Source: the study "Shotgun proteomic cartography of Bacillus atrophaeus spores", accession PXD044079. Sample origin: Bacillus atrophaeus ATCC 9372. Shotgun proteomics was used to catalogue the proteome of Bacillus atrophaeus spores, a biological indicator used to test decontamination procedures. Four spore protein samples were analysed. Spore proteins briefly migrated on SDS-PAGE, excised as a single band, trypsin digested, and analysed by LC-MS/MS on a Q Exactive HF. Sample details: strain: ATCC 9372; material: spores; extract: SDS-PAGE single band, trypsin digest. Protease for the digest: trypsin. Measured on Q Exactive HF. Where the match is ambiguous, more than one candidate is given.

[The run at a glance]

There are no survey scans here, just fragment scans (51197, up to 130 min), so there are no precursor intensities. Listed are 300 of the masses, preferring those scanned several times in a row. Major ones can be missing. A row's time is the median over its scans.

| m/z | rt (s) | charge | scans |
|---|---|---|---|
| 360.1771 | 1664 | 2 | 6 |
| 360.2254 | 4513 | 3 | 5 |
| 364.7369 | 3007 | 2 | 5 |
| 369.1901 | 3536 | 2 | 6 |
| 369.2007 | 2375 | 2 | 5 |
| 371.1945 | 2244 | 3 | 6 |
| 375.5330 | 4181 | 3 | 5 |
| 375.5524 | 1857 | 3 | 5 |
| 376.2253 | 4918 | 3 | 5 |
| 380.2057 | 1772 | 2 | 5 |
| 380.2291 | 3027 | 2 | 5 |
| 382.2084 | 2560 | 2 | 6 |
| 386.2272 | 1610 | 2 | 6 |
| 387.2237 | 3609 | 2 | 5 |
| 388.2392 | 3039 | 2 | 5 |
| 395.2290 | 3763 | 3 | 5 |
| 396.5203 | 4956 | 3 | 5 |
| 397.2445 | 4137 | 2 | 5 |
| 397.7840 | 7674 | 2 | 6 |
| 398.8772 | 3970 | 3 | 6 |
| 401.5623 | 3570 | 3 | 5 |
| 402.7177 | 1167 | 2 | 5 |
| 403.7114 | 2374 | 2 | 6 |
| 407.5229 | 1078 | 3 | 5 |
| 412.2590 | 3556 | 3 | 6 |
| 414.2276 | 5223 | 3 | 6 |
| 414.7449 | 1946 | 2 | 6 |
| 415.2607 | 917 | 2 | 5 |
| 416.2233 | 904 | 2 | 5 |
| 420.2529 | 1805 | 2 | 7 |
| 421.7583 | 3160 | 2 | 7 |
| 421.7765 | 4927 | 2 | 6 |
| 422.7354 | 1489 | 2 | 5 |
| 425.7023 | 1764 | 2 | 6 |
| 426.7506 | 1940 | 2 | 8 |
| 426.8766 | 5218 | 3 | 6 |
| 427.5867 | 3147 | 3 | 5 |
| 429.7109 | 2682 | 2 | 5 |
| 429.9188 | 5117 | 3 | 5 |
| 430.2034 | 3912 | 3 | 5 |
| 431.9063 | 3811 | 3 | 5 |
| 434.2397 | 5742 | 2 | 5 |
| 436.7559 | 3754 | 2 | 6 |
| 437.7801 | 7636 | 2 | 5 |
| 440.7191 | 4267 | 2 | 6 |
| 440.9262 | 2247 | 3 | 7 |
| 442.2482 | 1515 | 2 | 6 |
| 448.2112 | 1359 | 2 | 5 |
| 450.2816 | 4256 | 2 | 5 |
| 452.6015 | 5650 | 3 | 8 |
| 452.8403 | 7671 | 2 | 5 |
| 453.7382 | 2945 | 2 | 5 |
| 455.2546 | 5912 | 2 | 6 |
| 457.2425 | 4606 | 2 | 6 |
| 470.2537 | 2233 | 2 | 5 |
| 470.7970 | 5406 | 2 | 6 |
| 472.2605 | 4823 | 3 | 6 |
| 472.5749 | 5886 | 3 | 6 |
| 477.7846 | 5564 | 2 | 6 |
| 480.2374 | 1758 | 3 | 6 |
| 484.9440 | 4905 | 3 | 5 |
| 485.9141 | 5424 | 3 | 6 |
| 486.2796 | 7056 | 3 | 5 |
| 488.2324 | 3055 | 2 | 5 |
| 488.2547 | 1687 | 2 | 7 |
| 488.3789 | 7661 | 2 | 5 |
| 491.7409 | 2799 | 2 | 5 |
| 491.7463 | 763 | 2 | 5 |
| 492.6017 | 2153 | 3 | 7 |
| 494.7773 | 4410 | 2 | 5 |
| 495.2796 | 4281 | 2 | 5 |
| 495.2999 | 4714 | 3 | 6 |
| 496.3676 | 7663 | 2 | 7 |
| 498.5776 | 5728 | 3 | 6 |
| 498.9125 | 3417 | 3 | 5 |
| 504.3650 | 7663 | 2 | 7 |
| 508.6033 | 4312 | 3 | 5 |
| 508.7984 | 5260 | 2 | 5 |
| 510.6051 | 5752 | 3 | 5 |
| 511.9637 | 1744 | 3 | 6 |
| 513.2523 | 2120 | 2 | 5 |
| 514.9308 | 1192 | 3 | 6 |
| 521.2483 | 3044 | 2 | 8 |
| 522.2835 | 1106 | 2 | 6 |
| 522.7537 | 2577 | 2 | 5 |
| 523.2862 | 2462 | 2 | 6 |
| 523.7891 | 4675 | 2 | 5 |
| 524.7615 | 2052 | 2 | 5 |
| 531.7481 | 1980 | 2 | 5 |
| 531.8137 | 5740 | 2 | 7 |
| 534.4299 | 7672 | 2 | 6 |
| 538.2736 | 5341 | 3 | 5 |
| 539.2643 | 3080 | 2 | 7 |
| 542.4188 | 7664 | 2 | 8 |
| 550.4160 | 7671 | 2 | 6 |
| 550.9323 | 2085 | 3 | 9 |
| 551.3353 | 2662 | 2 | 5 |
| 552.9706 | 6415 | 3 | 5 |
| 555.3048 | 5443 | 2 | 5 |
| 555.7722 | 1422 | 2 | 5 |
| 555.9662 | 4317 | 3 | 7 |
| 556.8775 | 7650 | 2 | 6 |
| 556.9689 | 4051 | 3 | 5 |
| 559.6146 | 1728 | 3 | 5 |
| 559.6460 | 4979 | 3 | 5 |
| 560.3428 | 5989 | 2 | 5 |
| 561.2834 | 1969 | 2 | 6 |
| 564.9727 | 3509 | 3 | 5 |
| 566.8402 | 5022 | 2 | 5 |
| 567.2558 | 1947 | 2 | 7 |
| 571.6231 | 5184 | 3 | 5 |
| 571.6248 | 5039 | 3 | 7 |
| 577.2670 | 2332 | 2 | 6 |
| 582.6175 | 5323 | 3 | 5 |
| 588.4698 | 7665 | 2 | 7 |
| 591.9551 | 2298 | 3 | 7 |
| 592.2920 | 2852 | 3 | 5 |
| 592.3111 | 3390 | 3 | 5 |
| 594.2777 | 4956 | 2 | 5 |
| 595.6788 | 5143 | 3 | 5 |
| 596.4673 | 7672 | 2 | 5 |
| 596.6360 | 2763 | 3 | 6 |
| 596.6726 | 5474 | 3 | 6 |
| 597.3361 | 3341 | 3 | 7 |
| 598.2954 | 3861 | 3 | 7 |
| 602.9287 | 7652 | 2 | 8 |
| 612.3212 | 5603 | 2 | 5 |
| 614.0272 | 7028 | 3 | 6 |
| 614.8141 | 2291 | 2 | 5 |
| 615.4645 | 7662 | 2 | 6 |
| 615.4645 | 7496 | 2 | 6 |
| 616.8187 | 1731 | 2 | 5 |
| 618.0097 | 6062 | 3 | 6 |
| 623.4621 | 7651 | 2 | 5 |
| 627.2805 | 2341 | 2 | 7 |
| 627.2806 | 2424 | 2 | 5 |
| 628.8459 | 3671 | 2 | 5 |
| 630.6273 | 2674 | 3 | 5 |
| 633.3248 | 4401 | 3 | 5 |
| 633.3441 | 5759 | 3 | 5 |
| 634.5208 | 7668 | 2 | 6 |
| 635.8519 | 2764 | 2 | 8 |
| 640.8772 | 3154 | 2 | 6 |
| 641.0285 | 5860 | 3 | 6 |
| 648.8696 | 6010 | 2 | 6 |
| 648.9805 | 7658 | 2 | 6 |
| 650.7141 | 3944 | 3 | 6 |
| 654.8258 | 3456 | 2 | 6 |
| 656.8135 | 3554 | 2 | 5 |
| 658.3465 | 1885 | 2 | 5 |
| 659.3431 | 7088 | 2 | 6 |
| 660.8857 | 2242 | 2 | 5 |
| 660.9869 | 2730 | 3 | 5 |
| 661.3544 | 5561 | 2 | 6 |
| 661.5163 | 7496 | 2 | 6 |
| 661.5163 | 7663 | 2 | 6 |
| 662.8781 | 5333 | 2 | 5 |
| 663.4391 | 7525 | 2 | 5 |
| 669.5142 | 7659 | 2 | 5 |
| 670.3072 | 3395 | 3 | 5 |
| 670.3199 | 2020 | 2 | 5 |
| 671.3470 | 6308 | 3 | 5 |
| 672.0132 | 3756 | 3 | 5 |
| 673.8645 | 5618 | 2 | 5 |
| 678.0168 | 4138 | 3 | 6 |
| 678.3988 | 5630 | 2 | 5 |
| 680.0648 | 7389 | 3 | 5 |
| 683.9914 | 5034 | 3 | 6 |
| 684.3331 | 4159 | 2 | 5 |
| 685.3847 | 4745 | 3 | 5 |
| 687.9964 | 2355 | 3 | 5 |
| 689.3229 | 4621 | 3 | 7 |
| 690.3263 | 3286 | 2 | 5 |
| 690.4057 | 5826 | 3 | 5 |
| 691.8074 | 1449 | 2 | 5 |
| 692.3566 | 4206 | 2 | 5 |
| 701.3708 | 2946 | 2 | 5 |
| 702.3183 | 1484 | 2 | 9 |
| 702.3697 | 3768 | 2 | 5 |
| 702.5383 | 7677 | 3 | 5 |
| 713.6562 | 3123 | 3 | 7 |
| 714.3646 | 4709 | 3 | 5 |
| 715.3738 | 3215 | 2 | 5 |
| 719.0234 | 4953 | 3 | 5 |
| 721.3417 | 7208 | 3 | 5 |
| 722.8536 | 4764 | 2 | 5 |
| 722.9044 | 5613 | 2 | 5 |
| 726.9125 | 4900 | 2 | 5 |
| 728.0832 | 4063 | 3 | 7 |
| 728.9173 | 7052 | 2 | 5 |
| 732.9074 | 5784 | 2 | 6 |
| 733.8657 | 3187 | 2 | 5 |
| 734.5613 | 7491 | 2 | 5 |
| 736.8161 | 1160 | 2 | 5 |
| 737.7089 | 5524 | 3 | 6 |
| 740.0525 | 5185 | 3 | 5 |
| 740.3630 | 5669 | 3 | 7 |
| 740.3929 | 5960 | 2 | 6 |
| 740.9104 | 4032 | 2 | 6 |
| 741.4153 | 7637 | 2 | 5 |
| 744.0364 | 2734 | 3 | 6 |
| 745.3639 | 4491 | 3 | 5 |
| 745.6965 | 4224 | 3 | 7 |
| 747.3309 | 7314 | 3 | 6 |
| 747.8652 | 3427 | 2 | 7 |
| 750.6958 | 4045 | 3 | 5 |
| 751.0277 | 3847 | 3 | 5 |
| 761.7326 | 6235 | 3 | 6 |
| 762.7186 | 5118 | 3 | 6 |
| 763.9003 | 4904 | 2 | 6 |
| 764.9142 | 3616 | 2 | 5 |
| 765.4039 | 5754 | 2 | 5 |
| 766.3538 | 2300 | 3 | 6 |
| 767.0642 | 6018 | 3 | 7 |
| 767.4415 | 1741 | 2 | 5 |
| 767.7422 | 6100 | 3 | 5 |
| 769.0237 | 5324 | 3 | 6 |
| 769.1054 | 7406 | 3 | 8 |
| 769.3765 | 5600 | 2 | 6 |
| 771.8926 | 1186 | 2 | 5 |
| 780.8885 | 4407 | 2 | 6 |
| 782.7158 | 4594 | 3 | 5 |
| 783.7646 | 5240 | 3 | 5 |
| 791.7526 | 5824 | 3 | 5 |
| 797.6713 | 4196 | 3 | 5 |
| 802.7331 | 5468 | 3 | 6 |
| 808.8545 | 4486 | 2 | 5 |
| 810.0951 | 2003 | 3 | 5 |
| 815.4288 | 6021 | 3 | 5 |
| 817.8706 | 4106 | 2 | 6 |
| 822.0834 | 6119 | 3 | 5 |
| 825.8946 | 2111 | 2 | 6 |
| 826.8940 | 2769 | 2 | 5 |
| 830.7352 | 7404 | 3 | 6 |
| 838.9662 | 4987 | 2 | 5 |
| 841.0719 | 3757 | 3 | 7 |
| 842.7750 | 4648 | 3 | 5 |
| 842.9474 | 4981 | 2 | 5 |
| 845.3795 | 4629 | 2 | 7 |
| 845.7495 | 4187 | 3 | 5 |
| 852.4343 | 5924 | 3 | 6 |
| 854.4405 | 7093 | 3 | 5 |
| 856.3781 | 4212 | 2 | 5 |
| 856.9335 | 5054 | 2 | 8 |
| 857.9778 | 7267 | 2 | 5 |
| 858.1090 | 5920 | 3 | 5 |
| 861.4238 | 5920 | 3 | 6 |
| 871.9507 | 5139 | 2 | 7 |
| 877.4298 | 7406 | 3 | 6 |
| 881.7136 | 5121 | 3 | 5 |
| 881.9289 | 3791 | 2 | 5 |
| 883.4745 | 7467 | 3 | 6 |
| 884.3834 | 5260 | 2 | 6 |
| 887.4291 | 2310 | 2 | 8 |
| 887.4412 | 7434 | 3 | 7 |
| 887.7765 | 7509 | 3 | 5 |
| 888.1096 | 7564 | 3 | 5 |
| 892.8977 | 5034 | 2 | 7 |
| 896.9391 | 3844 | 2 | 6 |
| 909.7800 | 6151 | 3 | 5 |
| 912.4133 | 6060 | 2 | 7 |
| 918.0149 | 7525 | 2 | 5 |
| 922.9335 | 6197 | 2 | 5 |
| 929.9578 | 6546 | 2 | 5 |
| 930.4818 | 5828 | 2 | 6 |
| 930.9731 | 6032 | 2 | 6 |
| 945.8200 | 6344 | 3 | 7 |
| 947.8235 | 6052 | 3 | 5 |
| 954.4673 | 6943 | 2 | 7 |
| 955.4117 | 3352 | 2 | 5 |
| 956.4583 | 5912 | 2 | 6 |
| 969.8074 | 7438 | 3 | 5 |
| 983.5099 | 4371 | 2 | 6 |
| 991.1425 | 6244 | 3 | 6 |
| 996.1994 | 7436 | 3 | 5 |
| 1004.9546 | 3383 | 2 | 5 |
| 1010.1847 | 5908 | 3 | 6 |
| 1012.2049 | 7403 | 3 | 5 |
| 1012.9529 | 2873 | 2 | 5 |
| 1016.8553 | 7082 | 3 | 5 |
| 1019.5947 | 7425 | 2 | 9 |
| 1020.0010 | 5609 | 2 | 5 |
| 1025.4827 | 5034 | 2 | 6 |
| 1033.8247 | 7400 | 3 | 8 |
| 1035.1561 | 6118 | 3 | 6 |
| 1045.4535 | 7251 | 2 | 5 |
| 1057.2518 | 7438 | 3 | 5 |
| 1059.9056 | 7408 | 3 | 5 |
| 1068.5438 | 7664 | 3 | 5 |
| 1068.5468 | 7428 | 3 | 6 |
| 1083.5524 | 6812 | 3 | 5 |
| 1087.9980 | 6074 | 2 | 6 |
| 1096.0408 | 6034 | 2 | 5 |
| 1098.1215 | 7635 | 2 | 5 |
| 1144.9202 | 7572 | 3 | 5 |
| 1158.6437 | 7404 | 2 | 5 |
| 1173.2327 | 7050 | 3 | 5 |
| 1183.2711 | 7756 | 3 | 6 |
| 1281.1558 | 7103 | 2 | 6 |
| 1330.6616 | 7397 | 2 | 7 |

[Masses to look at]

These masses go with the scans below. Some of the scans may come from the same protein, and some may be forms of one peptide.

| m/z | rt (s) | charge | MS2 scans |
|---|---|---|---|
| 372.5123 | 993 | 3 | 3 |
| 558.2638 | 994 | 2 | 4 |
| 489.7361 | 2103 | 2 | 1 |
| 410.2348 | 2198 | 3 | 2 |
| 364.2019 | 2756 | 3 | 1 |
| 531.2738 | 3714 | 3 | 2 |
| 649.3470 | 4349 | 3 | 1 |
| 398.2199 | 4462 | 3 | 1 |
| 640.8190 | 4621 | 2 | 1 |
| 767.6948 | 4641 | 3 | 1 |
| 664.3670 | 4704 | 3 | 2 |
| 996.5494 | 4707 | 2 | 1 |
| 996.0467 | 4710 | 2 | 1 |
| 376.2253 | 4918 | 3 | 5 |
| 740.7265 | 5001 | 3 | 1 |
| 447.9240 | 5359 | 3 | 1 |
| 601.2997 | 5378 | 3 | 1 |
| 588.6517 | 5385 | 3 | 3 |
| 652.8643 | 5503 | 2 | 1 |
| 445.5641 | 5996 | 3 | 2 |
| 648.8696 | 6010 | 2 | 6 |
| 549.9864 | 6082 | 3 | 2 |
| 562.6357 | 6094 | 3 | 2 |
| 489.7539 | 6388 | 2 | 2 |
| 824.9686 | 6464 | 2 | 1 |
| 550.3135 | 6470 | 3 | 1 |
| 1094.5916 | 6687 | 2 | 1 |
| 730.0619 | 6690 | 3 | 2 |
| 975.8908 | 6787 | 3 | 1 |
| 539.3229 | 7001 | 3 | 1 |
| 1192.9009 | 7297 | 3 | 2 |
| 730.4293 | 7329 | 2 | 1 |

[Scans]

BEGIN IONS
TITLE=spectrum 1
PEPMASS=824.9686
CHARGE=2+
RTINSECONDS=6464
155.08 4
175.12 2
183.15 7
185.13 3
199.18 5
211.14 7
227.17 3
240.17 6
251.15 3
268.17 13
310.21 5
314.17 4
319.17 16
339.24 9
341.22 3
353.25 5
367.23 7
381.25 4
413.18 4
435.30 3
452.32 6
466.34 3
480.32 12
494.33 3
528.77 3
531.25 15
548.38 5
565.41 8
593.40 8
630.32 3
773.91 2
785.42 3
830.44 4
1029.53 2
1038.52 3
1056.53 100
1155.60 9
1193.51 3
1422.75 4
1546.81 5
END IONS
Shortlist: {"LLGPIVPETVVPN(+0.98)GSR": 0.99}
Protein: 2-methylcitrate dehydratase (prpD, A0ABM5LYS3)
Peak annotations: 155.08 internal-GP; 175.12 y1; 183.15 internal-PI-CO; 199.18 a2; 211.14 internal-PI; 227.17 b2; 268.17 internal-LGP; 310.21 internal-PIV; 319.17 y3; 353.25 a4; 367.23 internal-GPIV; 381.25 b4; 466.34 a5; 494.33 b5; 528.77 y10(2+); 531.25 y5; 565.41 a6; 593.40 b6; 630.32 y6; 830.44 y8; 1038.52 y10-H2O; 1056.53 y10; 1155.60 y11; 1422.75 y14

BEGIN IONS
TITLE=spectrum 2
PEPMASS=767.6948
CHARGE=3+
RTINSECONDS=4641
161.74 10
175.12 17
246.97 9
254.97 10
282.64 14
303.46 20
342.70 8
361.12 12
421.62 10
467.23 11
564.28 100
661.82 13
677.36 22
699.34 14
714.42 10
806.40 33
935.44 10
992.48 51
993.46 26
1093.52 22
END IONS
Shortlist: {"IKDGTYGIC(+57.02)EATGEEIPYER": 0.90}
Protein: General stress protein (BATR1942_08305, A0ABM5LXG7)
Peak annotations: 175.12 y1; 282.64 y4(2+); 361.12 internal-C(+57.02)EA; 467.23 y3; 564.28 y4; 677.36 y5; 806.40 y6; 935.44 y7; 992.48 y8; 1093.52 y9

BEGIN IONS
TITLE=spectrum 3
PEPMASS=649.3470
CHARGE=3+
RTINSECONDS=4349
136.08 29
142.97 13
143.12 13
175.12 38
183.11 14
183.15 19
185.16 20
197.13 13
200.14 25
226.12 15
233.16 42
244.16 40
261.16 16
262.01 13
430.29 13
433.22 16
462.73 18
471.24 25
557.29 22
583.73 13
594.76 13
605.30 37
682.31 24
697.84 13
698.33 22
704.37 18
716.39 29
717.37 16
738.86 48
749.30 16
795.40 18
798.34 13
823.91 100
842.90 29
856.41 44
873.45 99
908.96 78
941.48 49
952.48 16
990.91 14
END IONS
Shortlist: {"KAVGILTEMQAEEDRVR picked at isotope +1": 0.99}
Protein: Bifunctional ligase/repressor BirA (birA, A0ABN3Z9T0)
Peak annotations: 175.12 y1; 183.11 b2-NH3; 200.14 b2; 430.29 y3; 682.31 y11(2+); 738.86 y12(2+); 795.40 y13(2+); 823.91 y14(2+); 873.45 y15(2+); 908.96 y16(2+)

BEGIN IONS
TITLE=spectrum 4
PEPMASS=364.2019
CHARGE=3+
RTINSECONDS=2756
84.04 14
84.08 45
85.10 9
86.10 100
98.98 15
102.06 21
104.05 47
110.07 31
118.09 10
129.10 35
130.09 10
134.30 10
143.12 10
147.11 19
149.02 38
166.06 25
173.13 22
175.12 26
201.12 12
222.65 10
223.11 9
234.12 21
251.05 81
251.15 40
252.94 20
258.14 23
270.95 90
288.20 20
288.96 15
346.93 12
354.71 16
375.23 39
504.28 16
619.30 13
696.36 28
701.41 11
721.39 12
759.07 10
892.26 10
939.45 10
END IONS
Shortlist: {"MKVIDESIR": 0.99}
Protein: Two-component response regulator (BATR1942_16525, A0ABN3ZEM2)
Peak annotations: 84.04 immonium E-H2O; 84.08 immonium K-NH3; 86.10 immonium L/I; 102.06 immonium E; 104.05 immonium M; 175.12 y1; 288.20 y2; 375.23 y3; 504.28 y4; 619.30 y5

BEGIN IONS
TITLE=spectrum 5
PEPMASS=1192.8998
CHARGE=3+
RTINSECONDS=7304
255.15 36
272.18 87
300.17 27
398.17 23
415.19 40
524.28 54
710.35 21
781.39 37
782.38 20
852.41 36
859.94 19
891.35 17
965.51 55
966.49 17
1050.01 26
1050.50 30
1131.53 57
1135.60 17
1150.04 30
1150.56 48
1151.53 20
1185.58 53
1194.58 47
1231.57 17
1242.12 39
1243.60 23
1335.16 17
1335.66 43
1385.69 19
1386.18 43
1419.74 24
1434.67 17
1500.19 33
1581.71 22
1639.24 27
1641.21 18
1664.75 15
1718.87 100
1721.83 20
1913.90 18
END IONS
Shortlist: {"WLDYNDTWLAAEWGHPSDNLGGILAAADYVSR": 0.99}
Protein: 2-methylcitrate dehydratase (prpD, A0ABM5LYS3)
Peak annotations: 272.18 a2; 300.17 b2; 415.19 b3; 524.28 y4; 710.35 y6; 781.39 y7; 852.41 y8; 859.94 y17(2+); 891.35 b7-NH3; 965.51 y9; 1050.01 y20(2+); 1135.60 y11; 1150.04 y22(2+); 1185.58 y23(2+); 1242.12 y24(2+); 1335.16 y25(2+); 1335.66 y25(2+) isotope; 1385.69 y26(2+); 1419.74 y14; 1434.67 y27-NH3(2+); 1500.19 y28(2+); 1639.24 y30(2+); 1664.75 b13; 1718.87 y17

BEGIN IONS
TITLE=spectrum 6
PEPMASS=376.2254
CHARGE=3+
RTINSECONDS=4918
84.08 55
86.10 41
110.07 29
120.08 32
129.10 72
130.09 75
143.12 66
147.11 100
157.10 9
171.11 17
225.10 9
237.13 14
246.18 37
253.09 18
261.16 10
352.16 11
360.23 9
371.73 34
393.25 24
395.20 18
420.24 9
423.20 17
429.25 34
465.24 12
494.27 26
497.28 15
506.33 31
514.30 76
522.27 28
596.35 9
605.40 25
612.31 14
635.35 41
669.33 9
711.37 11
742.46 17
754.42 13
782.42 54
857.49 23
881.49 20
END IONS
Shortlist: {"VGLDHVLFVK": 0.99}
Protein: 2-methylcitrate dehydratase (prpD, A0ABM5LYS3)
Peak annotations: 84.08 immonium K-NH3; 86.10 immonium L/I; 110.07 immonium H; 120.08 immonium F; 129.10 a2; 130.09 y1-NH3; 143.12 internal-GL-CO; 147.11 y1; 157.10 b2; 171.11 internal-GL; 225.10 internal-DH-CO; 237.13 internal-HV; 246.18 y2; 253.09 internal-DH; 261.16 internal-LF; 352.16 internal-DHV; 360.23 internal-VLF; 371.73 y6(2+); 393.25 y3; 420.24 y7-H2O(2+); 423.20 internal-GLDH; 429.25 y7(2+); 465.24 internal-LDHV; 494.27 a5; 497.28 internal-HVLF; 506.33 y4; 514.30 y9(2+); 522.27 b5; 605.40 y5; 742.46 y6; 857.49 y7; 881.49 b8

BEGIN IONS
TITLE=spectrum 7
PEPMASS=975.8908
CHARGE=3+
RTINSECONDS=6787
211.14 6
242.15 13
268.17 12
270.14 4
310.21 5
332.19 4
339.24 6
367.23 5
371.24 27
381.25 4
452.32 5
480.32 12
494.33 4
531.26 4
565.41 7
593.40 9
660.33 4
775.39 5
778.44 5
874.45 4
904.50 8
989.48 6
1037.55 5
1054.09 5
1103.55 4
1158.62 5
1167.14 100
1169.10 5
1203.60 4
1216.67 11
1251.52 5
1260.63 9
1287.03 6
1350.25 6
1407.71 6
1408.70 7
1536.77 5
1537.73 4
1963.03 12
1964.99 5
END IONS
Relative to scan 1, the neutral mass is about 1276.73 Da heavier. The peaks in common include scan 1's b4, b5 and b6. Shifted by that mass, divided by the ion's charge: that scan's y10(2+) to 1167.14 (y22(2+) here).
Shortlist: {"LLGPIVPETVVPNGSRVPGTPFVLDPVR": 0.90}
Protein: 2-methylcitrate dehydratase (prpD, A0ABM5LYS3)
Peak annotations: 211.14 internal-PI; 268.17 internal-LGP; 310.21 internal-PIV; 367.23 internal-GPIV; 371.24 y3; 381.25 b4; 494.33 b5; 565.41 a6; 593.40 b6; 904.50 y17(2+); 1054.09 y20(2+); 1158.62 y22-NH3(2+); 1167.14 y22(2+); 1216.67 y23(2+); 1350.25 y26(2+)

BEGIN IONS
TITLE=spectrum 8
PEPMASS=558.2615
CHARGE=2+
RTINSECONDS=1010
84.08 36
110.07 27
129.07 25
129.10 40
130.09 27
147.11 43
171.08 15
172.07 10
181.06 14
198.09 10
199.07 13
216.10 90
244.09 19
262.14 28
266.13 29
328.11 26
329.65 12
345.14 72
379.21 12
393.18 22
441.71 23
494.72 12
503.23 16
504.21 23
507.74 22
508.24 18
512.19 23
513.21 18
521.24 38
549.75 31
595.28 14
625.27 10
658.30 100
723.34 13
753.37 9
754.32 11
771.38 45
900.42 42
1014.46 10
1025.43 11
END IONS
Shortlist: {"TNEIHQMDK": 0.99}
Protein: 2-methylcitrate dehydratase (prpD, A0ABM5LYS3)
Peak annotations: 84.08 immonium K-NH3; 110.07 immonium H; 129.10 y1-H2O; 130.09 y1-NH3; 147.11 y1; 198.09 b2-H2O; 199.07 b2-NH3; 216.10 b2; 244.09 internal-NE; 262.14 y2; 266.13 internal-HQ; 328.11 b3-NH3; 329.65 y5(2+); 345.14 b3; 379.21 internal-IHQ; 393.18 y3; 441.71 y7-H2O(2+); 503.23 y4-H2O; 504.21 y4-NH3; 507.74 y8(2+); 512.19 internal-HQMD; 521.24 y4; 549.75 p-NH3(2+); 595.28 b5; 658.30 y5; 723.34 b6; 753.37 y6-H2O; 771.38 y6; 900.42 y7; 1014.46 y8

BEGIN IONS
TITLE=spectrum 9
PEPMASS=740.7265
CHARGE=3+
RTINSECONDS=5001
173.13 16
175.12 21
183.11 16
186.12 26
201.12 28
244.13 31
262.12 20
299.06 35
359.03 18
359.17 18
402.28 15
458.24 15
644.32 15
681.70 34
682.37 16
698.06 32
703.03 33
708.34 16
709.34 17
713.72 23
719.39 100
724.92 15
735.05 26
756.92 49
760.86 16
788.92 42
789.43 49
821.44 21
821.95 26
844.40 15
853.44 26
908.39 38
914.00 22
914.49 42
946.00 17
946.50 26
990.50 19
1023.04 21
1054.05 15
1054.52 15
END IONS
Shortlist: {"LSEGKEPLTVRDVLEM(+15.99)M(+15.99)IK": 0.90}
Protein: 2-methylcitrate dehydratase (prpD, A0ABM5LYS3)
Peak annotations: 173.13 a2; 183.11 b2-H2O; 201.12 b2; 644.32 b6; 703.03 y18(3+); 719.39 p-CH4SO(3+); 735.05 p-NH3(3+); 756.92 y13-CH4SO(2+); 788.92 y13(2+); 821.44 y14-CH4SO(2+); 821.95 y14-CH4SO(2+) isotope; 853.44 y14(2+); 914.00 y16-CH4SO(2+); 946.00 y16(2+); 946.50 y16(2+) isotope; 1054.05 y18(2+)

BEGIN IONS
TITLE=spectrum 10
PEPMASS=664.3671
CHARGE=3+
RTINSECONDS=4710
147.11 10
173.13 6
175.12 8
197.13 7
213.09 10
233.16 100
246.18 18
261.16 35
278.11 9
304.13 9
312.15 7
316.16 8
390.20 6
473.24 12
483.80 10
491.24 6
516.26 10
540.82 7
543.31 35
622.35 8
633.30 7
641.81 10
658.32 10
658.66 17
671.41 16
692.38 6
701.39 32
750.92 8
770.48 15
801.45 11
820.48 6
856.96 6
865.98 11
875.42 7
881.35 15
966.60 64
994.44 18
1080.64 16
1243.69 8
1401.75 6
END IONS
Shortlist: {"FIETVGTYNPVVKPAEVK": 0.99}
Protein: Small ribosomal subunit protein bS16 (rpsP, A0ABM5LWE6)
Peak annotations: 147.11 y1; 197.13 internal-PV; 233.16 a2; 246.18 y2; 261.16 b2; 278.11 internal-YN; 390.20 b3; 473.24 b4-H2O; 483.80 y9(2+); 491.24 b4; 540.82 y10(2+); 543.31 y5; 622.35 y11(2+); 671.41 y6; 692.38 y13-H2O(2+); 701.39 y13(2+); 750.92 y14(2+); 770.48 y7; 801.45 y15(2+); 856.96 y16-H2O(2+); 865.98 y16(2+); 966.60 y9; 1080.64 y10; 1243.69 y11; 1401.75 y13

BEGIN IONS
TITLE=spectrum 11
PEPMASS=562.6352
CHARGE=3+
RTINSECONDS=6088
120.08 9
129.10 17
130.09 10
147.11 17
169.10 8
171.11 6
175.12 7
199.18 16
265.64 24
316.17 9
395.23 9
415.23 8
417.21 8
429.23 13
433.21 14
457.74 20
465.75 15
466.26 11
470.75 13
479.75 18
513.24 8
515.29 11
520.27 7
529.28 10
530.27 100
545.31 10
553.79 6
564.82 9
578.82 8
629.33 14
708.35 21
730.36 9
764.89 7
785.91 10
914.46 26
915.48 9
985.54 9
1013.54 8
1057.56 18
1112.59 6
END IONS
Shortlist: {"LLGPIVPETVVPNGSR with a calcium ion in place of two protons (+37.947 Da) (unlocalised)": 0.40, "another sequence or form": 0.60}
Protein: 2-methylcitrate dehydratase (prpD, A0ABM5LYS3), if the peptide is right
Peak annotations: 175.12 y1; 199.18 a2; 265.64 y5(2+); 415.23 y8(2+); 433.21 y4; 513.24 y5-NH3; 530.27 y5; 629.33 y6; 730.36 y14(2+); 1057.56 b10

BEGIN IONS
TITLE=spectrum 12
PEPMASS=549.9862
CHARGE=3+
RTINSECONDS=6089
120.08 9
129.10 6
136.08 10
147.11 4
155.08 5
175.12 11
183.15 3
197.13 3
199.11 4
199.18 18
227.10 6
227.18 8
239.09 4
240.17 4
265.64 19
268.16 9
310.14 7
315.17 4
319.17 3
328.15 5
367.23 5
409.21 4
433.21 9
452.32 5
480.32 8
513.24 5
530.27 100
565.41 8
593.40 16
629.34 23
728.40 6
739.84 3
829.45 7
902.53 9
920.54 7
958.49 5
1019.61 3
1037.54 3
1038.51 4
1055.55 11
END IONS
Compared with scan 1, the neutral mass is about 0.99 Da lighter. Recurring here: that scan's b2, b6, y1 and y3. Shifted by that mass: scan 1's y5 to 530.27, y6 to 629.34, y8 to 829.45, y10 to 1055.55.
Shortlist: {"LLGPIVPETVVPNGSR": 0.99}
Protein: 2-methylcitrate dehydratase (prpD, A0ABM5LYS3)
Peak annotations: 155.08 internal-GP; 175.12 y1; 197.13 internal-VP; 199.18 a2; 227.10 internal-PE; 227.18 b2; 265.64 y5(2+); 268.16 internal-LGP; 310.14 internal-PET-H2O; 315.17 y6(2+); 319.17 y3; 328.15 internal-PET; 367.23 internal-GPIV; 433.21 y4; 513.24 y5-NH3; 530.27 y5; 565.41 a6; 593.40 b6; 629.34 y6; 728.40 y7; 829.45 y8; 902.53 b9-H2O; 920.54 b9; 958.49 y9; 1019.61 b10; 1037.54 y10-H2O; 1038.51 y10-NH3; 1055.55 y10

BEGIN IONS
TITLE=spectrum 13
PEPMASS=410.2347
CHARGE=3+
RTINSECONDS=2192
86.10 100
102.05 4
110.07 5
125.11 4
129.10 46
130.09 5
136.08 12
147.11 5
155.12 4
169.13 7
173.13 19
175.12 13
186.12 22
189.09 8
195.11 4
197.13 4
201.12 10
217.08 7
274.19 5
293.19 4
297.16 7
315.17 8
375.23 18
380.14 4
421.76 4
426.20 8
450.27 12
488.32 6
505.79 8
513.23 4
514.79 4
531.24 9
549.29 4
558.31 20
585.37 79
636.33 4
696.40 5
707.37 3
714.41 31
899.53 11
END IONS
Relative to scan 9, the neutral mass is about 991.48 Da lighter. Recurring here: that scan's b2. Moved by the same mass, divided by the ion's charge: scan 9's y16(2+) to 450.27 (y8(2+) here), y18(2+) to 558.31 (y10(2+) here).
Shortlist: {"LSEGKEPLTVR": 0.99}
Protein: 2-methylcitrate dehydratase (prpD, A0ABM5LYS3)
Peak annotations: 86.10 immonium L/I; 102.05 immonium E; 173.13 a2; 175.12 y1; 186.12 internal-GK; 189.09 internal-SE-CO; 201.12 b2; 217.08 internal-SE; 274.19 y2; 293.19 y5(2+); 297.16 internal-EGK-H2O; 315.17 internal-EGK; 375.23 y3; 421.76 y7(2+); 450.27 y8(2+); 488.32 y4; 505.79 y9-H2O(2+); 514.79 y9(2+); 558.31 y10(2+); 585.37 y5; 696.40 y6-H2O; 714.41 y6; 899.53 y8

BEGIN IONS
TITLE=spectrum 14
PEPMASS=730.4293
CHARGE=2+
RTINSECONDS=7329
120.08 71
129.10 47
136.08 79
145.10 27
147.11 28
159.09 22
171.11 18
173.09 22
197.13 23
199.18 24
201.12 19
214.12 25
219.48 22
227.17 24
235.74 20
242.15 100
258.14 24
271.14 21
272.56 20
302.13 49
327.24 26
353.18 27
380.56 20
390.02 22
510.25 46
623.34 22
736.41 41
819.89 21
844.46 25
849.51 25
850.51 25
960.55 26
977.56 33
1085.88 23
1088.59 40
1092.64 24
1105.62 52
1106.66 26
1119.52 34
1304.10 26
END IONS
Shortlist: {"AGLIQQILLSFEK": 0.99}
Protein: Bifunctional ligase/repressor BirA (birA, A0ABN3Z9T0)
Peak annotations: 120.08 immonium F; 129.10 y1-H2O; 147.11 y1; 242.15 b3; 258.14 y2-H2O; 510.25 y4; 623.34 y5; 736.41 y6; 849.51 y7; 850.51 y7 isotope; 960.55 y8-NH3; 977.56 y8; 1088.59 y9-NH3; 1105.62 y9

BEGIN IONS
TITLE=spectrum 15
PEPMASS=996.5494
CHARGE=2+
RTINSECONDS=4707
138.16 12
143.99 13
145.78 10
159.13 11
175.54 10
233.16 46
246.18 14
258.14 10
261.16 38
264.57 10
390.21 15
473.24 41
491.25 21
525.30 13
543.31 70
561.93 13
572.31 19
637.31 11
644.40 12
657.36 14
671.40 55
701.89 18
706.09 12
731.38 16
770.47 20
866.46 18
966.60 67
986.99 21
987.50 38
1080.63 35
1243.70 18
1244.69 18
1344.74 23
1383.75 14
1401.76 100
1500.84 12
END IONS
Shortlist: {"FIETVGTYNPVVKPAEVK picked at isotope +1": 0.99}
Protein: Small ribosomal subunit protein bS16 (rpsP, A0ABM5LWE6)
Peak annotations: 233.16 a2; 246.18 y2; 258.14 internal-TVG; 261.16 b2; 390.21 b3; 473.24 b4-H2O; 491.25 b4; 525.30 y5-H2O; 543.31 y5; 572.31 b5-H2O; 671.40 y6; 770.47 y7; 966.60 y9; 1080.63 y10; 1243.70 y11; 1344.74 y12; 1383.75 y13-H2O; 1401.76 y13; 1500.84 y14

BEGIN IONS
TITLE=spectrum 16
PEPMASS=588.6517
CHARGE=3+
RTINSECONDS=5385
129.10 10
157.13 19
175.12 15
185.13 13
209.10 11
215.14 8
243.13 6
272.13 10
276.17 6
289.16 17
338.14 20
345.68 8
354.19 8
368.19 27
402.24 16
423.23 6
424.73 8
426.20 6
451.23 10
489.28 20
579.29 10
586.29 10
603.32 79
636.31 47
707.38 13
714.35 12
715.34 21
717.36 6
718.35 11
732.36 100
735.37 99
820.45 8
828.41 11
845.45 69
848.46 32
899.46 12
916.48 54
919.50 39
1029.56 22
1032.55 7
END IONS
Shortlist: {"AHEIQGVLALENSLNR": 0.99}
Protein: 2-methylcitrate dehydratase (prpD, A0ABM5LYS3)
Peak annotations: 157.13 internal-LA-CO; 175.12 y1; 185.13 internal-LA; 209.10 b2; 215.14 internal-EI-CO; 243.13 internal-EI; 272.13 y2-NH3; 289.16 y2; 338.14 b3; 368.19 b7(2+); 402.24 y3; 423.23 y7(2+); 424.73 b8(2+); 451.23 b4; 489.28 y4; 579.29 b5; 586.29 y5-NH3; 603.32 y5; 636.31 b6; 707.38 a7; 714.35 y6-H2O; 715.34 y6-NH3; 718.35 b7-NH3; 732.36 y6; 735.37 b7; 828.41 y7-NH3; 845.45 y7; 848.46 b8; 899.46 y8-NH3; 916.48 y8; 919.50 b9; 1029.56 y9

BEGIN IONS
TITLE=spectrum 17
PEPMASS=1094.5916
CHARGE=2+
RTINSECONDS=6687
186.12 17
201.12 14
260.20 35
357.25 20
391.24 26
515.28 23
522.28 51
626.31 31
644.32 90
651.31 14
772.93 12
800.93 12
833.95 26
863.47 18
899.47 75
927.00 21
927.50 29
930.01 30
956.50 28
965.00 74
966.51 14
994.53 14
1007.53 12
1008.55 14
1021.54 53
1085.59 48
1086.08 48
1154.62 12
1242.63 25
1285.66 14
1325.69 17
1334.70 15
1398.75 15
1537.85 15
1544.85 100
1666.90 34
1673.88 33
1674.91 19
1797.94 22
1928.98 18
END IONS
Against scan 9, this peptide measures about 31.99 Da lighter. Shared peaks include that scan's b2 and b6. Moved by the same mass, divided by the ion's charge: scan 9's y13(2+) to 772.93, y16(2+) to 930.01.
Shortlist: {"LSEGKEPLTVRDVLEMMIK": 0.99}
Protein: 2-methylcitrate dehydratase (prpD, A0ABM5LYS3)
Peak annotations: 186.12 internal-GK; 201.12 b2; 260.20 y2; 391.24 y3; 515.28 b5; 522.28 y4; 626.31 b6-H2O; 644.32 b6; 651.31 y5; 772.93 y13(2+); 833.95 b15(2+); 863.47 y7; 899.47 b16(2+); 930.01 y16(2+); 965.00 b17(2+); 994.53 y17(2+); 1021.54 b18(2+); 1085.59 p-H2O(2+); 1086.08 p-NH3(2+); 1325.69 b12; 1334.70 y11; 1537.85 b14; 1544.85 y13; 1666.90 b15; 1673.88 y14; 1797.94 b16; 1928.98 b17

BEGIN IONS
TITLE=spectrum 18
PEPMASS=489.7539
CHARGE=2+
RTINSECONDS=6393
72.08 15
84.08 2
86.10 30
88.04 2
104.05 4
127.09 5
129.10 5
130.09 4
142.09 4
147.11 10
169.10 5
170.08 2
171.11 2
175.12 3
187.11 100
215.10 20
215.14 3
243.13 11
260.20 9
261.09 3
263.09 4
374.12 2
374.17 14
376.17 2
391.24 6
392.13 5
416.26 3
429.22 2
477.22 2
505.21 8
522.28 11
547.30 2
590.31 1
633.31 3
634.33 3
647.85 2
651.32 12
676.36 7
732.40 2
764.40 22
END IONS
Relative to scan 17, this peptide measures about 1209.68 Da lighter. The peaks in common include that scan's y2, y3, y4 and y5.
Shortlist: {"DVLEMMIK": 0.99}
Protein: 2-methylcitrate dehydratase (prpD, A0ABM5LYS3)
Peak annotations: 72.08 immonium V; 84.08 immonium K-NH3; 86.10 immonium L/I; 88.04 a1; 104.05 immonium M; 129.10 y1-H2O; 130.09 y1-NH3; 147.11 y1; 187.11 a2; 215.10 b2; 215.14 internal-LE-CO; 243.13 internal-LE; 260.20 y2; 261.09 internal-EM; 263.09 internal-MM; 374.12 internal-EMM-H2O; 374.17 internal-LEM; 376.17 internal-MMI; 391.24 y3; 392.13 internal-EMM; 505.21 internal-LEMM; 522.28 y4; 633.31 y5-H2O; 651.32 y5; 764.40 y6

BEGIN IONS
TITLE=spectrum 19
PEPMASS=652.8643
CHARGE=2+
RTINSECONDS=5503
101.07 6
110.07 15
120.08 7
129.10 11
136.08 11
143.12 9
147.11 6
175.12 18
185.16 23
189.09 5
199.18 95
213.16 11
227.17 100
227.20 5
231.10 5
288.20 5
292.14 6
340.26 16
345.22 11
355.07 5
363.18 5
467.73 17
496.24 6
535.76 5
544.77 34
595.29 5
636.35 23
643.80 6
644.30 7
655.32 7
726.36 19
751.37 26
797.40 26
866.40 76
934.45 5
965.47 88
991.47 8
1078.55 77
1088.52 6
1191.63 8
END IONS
Shortlist: {"ILIVDDQYGIR": 0.99}
Protein: Two-component response regulator (BATR1942_16525, A0ABN3ZEM2)
Peak annotations: 101.07 immonium Q; 136.08 immonium Y; 175.12 y1; 185.16 internal-IV-CO; 199.18 a2; 213.16 internal-IV; 227.17 b2; 288.20 y2; 340.26 b3; 345.22 y3; 636.35 y5; 751.37 y6; 866.40 y7; 965.47 y8; 1078.55 y9; 1191.63 y10

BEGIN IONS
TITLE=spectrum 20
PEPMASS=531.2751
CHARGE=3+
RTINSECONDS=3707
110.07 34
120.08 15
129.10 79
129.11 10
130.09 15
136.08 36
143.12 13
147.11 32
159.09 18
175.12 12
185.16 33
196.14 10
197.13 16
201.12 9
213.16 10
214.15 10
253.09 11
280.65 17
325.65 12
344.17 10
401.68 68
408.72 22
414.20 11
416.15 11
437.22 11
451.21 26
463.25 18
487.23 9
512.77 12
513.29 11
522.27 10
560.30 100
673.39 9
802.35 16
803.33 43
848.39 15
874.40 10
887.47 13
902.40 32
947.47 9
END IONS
Shortlist: {"QLYYHDVLPSTQK": 0.99}
Protein: Bifunctional ligase/repressor BirA (birA, A0ABN3Z9T0)
Peak annotations: 110.07 immonium H; 129.10 y1-H2O; 130.09 y1-NH3; 136.08 immonium Y; 147.11 y1; 185.16 internal-VL-CO; 213.16 internal-VL; 214.15 a2; 253.09 internal-HD; 280.65 y5(2+); 344.17 b5-H2O(2+); 401.68 b6-H2O(2+); 414.20 internal-PSTQ; 416.15 internal-YHD; 451.21 b7-H2O(2+); 463.25 y4; 512.77 y9(2+); 560.30 y5; 673.39 y6; 802.35 b6-H2O; 803.33 b6-NH3; 902.40 b7-NH3

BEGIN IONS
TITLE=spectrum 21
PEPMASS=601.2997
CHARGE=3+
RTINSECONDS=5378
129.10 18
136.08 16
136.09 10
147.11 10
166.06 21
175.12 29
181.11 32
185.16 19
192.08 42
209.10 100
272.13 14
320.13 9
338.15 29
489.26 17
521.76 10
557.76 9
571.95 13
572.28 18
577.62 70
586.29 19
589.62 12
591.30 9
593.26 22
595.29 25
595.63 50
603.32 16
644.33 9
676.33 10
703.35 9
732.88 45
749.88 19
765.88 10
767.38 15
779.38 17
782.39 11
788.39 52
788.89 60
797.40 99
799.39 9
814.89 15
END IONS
Shortlist: {"AHEIQGVLALENSLNR + a calcium ion in place of two protons (+37.947 Da) (site open)": 0.40, "another sequence or form": 0.60}
Protein: 2-methylcitrate dehydratase (prpD, A0ABM5LYS3), if the peptide is right
Peak annotations: 175.12 y1; 181.11 a2; 209.10 b2; 272.13 y2-NH3; 320.13 b3-H2O; 338.15 b3; 577.62 y15(3+); 586.29 y5-NH3; 595.29 p-H2O(3+); 595.63 p-NH3(3+); 603.32 y5; 676.33 y12(2+); 732.88 y13(2+); 788.39 y14-H2O(2+); 788.89 y14-H2O(2+) isotope; 797.40 y14(2+)

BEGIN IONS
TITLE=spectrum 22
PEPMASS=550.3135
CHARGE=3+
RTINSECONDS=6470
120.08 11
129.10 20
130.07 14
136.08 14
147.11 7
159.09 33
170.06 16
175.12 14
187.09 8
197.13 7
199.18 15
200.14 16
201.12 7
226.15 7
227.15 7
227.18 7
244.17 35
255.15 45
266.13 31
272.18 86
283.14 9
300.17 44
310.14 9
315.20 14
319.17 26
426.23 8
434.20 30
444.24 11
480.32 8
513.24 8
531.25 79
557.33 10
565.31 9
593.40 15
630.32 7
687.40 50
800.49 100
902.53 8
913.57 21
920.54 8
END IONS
Same neutral mass as scan 1, in a different charge state and at about the same time. Recurring here: scan 1's b2, b6, y1, y3, y5 and y6.
Shortlist: {"LLGPIVPETVVPN(+0.98)GSR": 0.98}
Protein: 2-methylcitrate dehydratase (prpD, A0ABM5LYS3)
Peak annotations: 175.12 y1; 199.18 a2; 227.18 b2; 266.13 y5(2+); 319.17 y3; 434.20 y4; 513.24 y5-H2O; 531.25 y5; 593.40 b6; 630.32 y6; 902.53 b9-H2O; 920.54 b9

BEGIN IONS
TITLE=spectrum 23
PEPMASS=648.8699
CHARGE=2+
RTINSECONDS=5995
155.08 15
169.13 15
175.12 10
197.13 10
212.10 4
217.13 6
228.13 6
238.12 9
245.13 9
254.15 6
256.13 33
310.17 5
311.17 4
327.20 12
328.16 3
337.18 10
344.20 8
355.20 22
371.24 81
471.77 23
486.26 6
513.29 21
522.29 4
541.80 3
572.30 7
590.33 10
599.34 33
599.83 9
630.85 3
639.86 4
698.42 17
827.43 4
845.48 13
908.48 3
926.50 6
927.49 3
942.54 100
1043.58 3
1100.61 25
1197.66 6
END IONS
Shortlist: {"VPGTPFVLDPVR": 0.99}
Protein: 2-methylcitrate dehydratase (prpD, A0ABM5LYS3)
Peak annotations: 155.08 internal-PG; 169.13 a2; 175.12 y1; 197.13 b2; 217.13 internal-PF-CO; 238.12 internal-PGT-H2O; 245.13 internal-PF; 254.15 b3; 256.13 internal-PGT; 327.20 a4; 337.18 b4-H2O; 344.20 internal-PFV; 355.20 b4; 371.24 y3; 471.77 y8(2+); 486.26 y4; 513.29 y9-H2O(2+); 522.29 y9(2+); 541.80 y10-H2O(2+); 572.30 internal-PFVLD; 590.33 y11-H2O(2+); 639.86 p-H2O(2+); 698.42 y6; 845.48 y7; 908.48 b9-H2O; 926.50 b9; 942.54 y8; 1043.58 y9; 1100.61 y10; 1197.66 y11

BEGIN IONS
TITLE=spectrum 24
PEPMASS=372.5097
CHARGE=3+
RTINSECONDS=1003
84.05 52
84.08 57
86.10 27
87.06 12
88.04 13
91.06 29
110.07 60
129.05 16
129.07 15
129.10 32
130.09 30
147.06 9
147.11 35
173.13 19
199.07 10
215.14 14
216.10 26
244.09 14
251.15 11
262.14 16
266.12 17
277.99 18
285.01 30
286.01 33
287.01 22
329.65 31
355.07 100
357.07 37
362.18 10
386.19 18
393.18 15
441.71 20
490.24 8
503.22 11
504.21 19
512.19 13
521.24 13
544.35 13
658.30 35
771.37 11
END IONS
The same neutral mass as scan 8, in a different charge state and at about the same time. The peaks in common include scan 8's b2, y1, y2, y3, y4, y5, y5(2+) and y6.
Shortlist: {"TNEIHQMDK": 0.99}
Protein: 2-methylcitrate dehydratase (prpD, A0ABM5LYS3)
Peak annotations: 84.05 immonium E-H2O; 84.08 immonium K-NH3; 86.10 immonium L/I; 87.06 immonium N; 88.04 immonium D; 110.07 immonium H; 129.10 y1-H2O; 130.09 y1-NH3; 147.11 y1; 199.07 b2-NH3; 216.10 b2; 262.14 y2; 329.65 y5(2+); 362.18 b6(2+); 386.19 y6(2+); 393.18 y3; 441.71 y7-H2O(2+); 503.22 y4-H2O; 504.21 y4-NH3; 512.19 internal-HQMD; 521.24 y4; 658.30 y5; 771.37 y6

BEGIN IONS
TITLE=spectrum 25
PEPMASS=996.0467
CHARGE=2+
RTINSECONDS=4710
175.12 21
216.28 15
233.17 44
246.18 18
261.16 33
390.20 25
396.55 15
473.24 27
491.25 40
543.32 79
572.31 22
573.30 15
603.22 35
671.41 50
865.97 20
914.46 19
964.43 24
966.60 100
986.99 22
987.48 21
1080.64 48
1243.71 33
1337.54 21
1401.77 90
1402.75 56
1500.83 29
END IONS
The same neutral mass as scan 10, in a different charge state and at about the same time. Recurring here: scan 10's y2, y5, y6, y9, y10, y11, y13 and y16(2+).
Shortlist: {"FIETVGTYNPVVKPAEVK": 0.99}
Protein: Small ribosomal subunit protein bS16 (rpsP, A0ABM5LWE6)
Peak annotations: 233.17 a2; 246.18 y2; 261.16 b2; 390.20 b3; 473.24 b4-H2O; 491.25 b4; 543.32 y5; 572.31 b5-H2O; 671.41 y6; 865.97 y16(2+); 966.60 y9; 1080.64 y10; 1243.71 y11; 1401.77 y13; 1500.83 y14

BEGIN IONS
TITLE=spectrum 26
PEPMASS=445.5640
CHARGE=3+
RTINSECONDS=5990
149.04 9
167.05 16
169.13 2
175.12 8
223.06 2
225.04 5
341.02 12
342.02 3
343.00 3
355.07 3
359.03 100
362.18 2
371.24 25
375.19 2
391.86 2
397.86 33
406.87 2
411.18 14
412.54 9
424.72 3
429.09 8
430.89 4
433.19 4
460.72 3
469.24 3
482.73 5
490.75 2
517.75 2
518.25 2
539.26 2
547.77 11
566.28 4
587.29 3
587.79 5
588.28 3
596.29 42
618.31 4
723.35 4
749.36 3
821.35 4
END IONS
Shortlist: {"VPGTPFVLDPVR with a calcium ion in place of two protons (+37.947 Da); the site is not settled": 0.35, "another sequence or form": 0.65}
Protein: 2-methylcitrate dehydratase (prpD, A0ABM5LYS3), if the peptide is right
Peak annotations: 169.13 a2; 175.12 y1; 371.24 y3; 412.54 y11(3+); 490.75 y8(2+); 618.31 y11(2+)

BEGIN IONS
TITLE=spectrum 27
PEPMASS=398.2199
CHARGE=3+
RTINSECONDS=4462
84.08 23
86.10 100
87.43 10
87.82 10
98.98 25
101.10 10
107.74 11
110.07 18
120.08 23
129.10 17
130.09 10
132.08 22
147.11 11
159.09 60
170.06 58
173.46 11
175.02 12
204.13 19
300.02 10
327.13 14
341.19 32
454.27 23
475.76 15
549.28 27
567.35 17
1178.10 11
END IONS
Shortlist: {"WPNDLLIHGK": 0.99}
Protein: Bifunctional ligase/repressor BirA (birA, A0ABN3Z9T0)
Peak annotations: 84.08 immonium K-NH3; 86.10 immonium L/I; 110.07 immonium H; 129.10 y1-H2O; 130.09 y1-NH3; 147.11 y1; 159.09 immonium W; 204.13 y2; 327.13 internal-PND; 341.19 y3; 454.27 y4; 567.35 y5

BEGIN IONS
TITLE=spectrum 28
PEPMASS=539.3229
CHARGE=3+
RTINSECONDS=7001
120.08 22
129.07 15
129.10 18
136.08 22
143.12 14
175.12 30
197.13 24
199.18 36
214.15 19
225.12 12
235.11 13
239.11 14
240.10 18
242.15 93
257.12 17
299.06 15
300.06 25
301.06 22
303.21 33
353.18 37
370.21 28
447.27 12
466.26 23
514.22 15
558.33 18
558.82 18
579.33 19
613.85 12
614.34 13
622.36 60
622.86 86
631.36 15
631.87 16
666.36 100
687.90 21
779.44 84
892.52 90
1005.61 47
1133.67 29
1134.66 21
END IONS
Against scan 14, the neutral mass is about 156.10 Da heavier. Shared peaks include scan 14's b3. Moved by the same mass: scan 14's y1 to 303.21 (y2 here), y4 to 666.36 (y5 here), y5 to 779.44 (y6 here), y6 to 892.52 (y7 here), y7 to 1005.61 (y8 here).
Shortlist: {"AGLIQQILLSFEKR": 0.99}
Protein: Bifunctional ligase/repressor BirA (birA, A0ABN3Z9T0)
Peak annotations: 120.08 immonium F; 129.07 b2; 175.12 y1; 214.15 a3; 235.11 internal-SF; 242.15 b3; 257.12 internal-QQ; 303.21 y2; 370.21 internal-IQQ; 466.26 b5-NH3; 558.33 y9-H2O(2+); 558.82 y9-NH3(2+); 579.33 y4; 622.36 y10-H2O(2+); 622.86 y10-NH3(2+); 631.36 y10(2+); 631.87 y10(2+) isotope; 666.36 y5; 687.90 y11(2+); 779.44 y6; 892.52 y7; 1005.61 y8; 1133.67 y9

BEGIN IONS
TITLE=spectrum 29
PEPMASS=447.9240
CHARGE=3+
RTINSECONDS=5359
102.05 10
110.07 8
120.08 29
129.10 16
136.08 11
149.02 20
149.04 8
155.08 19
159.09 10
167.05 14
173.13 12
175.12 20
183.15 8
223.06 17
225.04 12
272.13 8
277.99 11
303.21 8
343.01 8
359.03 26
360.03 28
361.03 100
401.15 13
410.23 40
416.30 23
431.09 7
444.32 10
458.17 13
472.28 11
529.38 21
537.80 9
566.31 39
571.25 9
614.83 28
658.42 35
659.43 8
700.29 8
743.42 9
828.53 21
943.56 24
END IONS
Shortlist: {"IPGMDGIEILKR": 0.99}
Protein: Two-component response regulator (BATR1942_16525, A0ABN3ZEM2)
Peak annotations: 102.05 immonium E; 175.12 y1; 183.15 a2; 303.21 y2; 401.15 internal-PGMD; 410.23 y11(3+); 416.30 y3; 458.17 internal-PGMDG; 472.28 y8(2+); 529.38 y4; 537.80 y9(2+); 566.31 y10(2+); 571.25 b6; 614.83 y11(2+); 658.42 y5; 828.53 y7; 943.56 y8

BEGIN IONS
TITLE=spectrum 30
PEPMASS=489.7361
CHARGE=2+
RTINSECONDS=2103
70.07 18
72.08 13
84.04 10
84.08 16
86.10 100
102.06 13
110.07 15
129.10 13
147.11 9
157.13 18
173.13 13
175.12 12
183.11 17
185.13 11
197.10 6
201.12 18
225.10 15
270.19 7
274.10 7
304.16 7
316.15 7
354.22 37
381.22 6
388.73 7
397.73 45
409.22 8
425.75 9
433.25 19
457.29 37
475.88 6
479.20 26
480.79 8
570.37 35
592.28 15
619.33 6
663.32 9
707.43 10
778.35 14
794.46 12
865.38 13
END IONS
Shortlist: {"ISDALGC(+57.02)SR": 0.99}
Protein: Bifunctional ligase/repressor BirA (birA, A0ABN3Z9T0)
Peak annotations: 86.10 immonium L/I; 173.13 a2; 175.12 y1; 183.11 b2-H2O; 201.12 b2; 274.10 internal-SDA; 316.15 b3; 479.20 y4; 592.28 y5; 663.32 y6; 778.35 y7; 865.38 y8

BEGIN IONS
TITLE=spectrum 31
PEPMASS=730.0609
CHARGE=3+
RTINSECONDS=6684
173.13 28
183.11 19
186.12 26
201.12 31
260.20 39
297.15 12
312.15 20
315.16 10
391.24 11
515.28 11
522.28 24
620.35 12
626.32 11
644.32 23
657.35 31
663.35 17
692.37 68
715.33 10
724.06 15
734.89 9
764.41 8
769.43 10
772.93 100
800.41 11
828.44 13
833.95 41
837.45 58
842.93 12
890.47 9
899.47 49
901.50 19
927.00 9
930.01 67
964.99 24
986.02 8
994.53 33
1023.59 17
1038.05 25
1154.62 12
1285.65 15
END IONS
The same neutral mass as scan 17, at another charge and at about the same time. Shared peaks include that scan's b16(2+), b17(2+), y2, y3, y4, y13(2+), y16(2+) and y17(2+).
Shortlist: {"LSEGKEPLTVRDVLEMMIK": 0.99}
Protein: 2-methylcitrate dehydratase (prpD, A0ABM5LYS3)
Peak annotations: 173.13 a2; 183.11 b2-H2O; 186.12 internal-GK; 201.12 b2; 260.20 y2; 297.15 internal-EGK-H2O; 312.15 b3-H2O; 315.16 internal-EGK; 391.24 y3; 515.28 b5; 522.28 y4; 626.32 b6-H2O; 644.32 b6; 663.35 b12(2+); 692.37 y18(3+); 724.06 p-H2O(3+); 769.43 b14(2+); 772.93 y13(2+); 828.44 y14-H2O(2+); 833.95 b15(2+); 837.45 y14(2+); 890.47 b16-H2O(2+); 899.47 b16(2+); 901.50 y15(2+); 930.01 y16(2+); 964.99 b17(2+); 986.02 y17-NH3(2+); 994.53 y17(2+); 1038.05 y18(2+)

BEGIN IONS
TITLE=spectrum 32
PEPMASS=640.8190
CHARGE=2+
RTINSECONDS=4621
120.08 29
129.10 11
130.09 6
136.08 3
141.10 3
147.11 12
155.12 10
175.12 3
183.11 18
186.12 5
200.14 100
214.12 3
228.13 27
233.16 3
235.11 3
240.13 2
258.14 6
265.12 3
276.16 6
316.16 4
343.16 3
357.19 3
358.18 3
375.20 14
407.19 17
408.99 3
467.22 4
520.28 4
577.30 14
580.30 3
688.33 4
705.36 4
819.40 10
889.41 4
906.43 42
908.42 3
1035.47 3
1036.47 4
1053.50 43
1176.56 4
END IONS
Shortlist: {"NLFSNQGIMEK": 0.99}
Protein: Small ribosomal subunit protein bS16 (rpsP, A0ABM5LWE6)
Peak annotations: 120.08 immonium F; 129.10 y1-H2O; 130.09 y1-NH3; 147.11 y1; 200.14 a2; 228.13 b2; 235.11 internal-FS; 258.14 y2-H2O; 276.16 y2; 357.19 b3-H2O; 358.18 b3-NH3; 375.20 b3; 407.19 y3; 520.28 y4; 577.30 y5; 688.33 y6-NH3; 705.36 y6; 819.40 y7; 889.41 y8-NH3; 906.43 y8; 1036.47 y9-NH3; 1053.50 y9

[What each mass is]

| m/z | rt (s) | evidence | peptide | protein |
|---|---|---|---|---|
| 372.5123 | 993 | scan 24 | TNEIHQMDK | prpD |
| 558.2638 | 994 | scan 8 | TNEIHQMDK | prpD |
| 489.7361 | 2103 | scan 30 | ISDALGC(+57.02)SR | birA |
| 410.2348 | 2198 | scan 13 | LSEGKEPLTVR | prpD |
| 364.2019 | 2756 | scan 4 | MKVIDESIR | Two-component response regulator (A0ABN3ZEM2) |
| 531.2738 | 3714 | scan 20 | QLYYHDVLPSTQK | birA |
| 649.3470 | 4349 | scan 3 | KAVGILTEMQAEEDRVR picked at isotope +1 | birA |
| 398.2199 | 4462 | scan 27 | WPNDLLIHGK | birA |
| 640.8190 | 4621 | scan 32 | NLFSNQGIMEK | rpsP |
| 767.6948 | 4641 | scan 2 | IKDGTYGIC(+57.02)EATGEEIPYER | General stress protein (A0ABM5LXG7) |
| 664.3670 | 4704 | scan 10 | FIETVGTYNPVVKPAEVK | rpsP |
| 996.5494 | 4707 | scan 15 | FIETVGTYNPVVKPAEVK picked at isotope +1 | rpsP |
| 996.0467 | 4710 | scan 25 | FIETVGTYNPVVKPAEVK | rpsP |
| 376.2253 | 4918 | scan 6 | VGLDHVLFVK | prpD |
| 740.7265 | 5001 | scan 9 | LSEGKEPLTVRDVLEM(+15.99)M(+15.99)IK | prpD |
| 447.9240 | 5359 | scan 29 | IPGMDGIEILKR | Two-component response regulator (A0ABN3ZEM2) |
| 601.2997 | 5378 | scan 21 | AHEIQGVLALENSLNR and a calcium ion in place of two protons (+37.947 Da), position not fixed by the fragments (only a guess) | prpD, if the peptide is right |
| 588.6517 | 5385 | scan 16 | AHEIQGVLALENSLNR | prpD |
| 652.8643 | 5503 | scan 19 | ILIVDDQYGIR | Two-component response regulator (A0ABN3ZEM2) |
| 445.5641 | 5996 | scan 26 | VPGTPFVLDPVR + a calcium ion in place of two protons (+37.947 Da) (site open) (only a guess) | prpD, if the peptide is right |
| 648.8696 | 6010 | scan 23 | VPGTPFVLDPVR | prpD |
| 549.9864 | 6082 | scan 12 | LLGPIVPETVVPNGSR | prpD |
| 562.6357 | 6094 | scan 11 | LLGPIVPETVVPNGSR with a calcium ion in place of two protons (+37.947 Da) (unlocalised) (only a guess) | prpD, if the peptide is right |
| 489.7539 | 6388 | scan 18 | DVLEMMIK | prpD |
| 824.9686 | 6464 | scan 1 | LLGPIVPETVVPN(+0.98)GSR | prpD |
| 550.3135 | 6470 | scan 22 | LLGPIVPETVVPN(+0.98)GSR | prpD |
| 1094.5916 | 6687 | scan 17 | LSEGKEPLTVRDVLEMMIK | prpD |
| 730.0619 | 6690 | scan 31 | LSEGKEPLTVRDVLEMMIK | prpD |
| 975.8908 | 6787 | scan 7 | LLGPIVPETVVPNGSRVPGTPFVLDPVR | prpD |
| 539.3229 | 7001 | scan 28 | AGLIQQILLSFEKR | birA |
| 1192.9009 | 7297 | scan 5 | WLDYNDTWLAAEWGHPSDNLGGILAAADYVSR | prpD |
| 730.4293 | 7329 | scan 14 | AGLIQQILLSFEK | birA |

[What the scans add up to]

- Scans 1, 5, 6, 7, 8, 9, 12, 13, 16, 17, 18, 22, 23, 24 and 31: 10 peptides of 2-methylcitrate dehydratase (prpD, A0ABM5LYS3). These scans cover residues 4-12, 58-85, 96-127 and 130-174 of its 477 residues. Scans 11, 21 and 26 may belong here too.
- Scans 3, 14, 20, 27, 28 and 30: 6 peptides of Bifunctional ligase/repressor BirA (birA, A0ABN3Z9T0). These scans cover residues 26-34, 85-97, 179-205 and 244-257 of its 327 residues.
- Scans 4, 19 and 29: 3 peptides of Two-component response regulator (BATR1942_16525, A0ABN3ZEM2). These scans cover residues 5-15 and 56-76 of its 123 residues.
- Scans 10, 15, 25 and 32: 2 peptides of Small ribosomal subunit protein bS16 (rpsP, A0ABM5LWE6). These scans cover residues 33-50 and 72-82 of its 90 residues.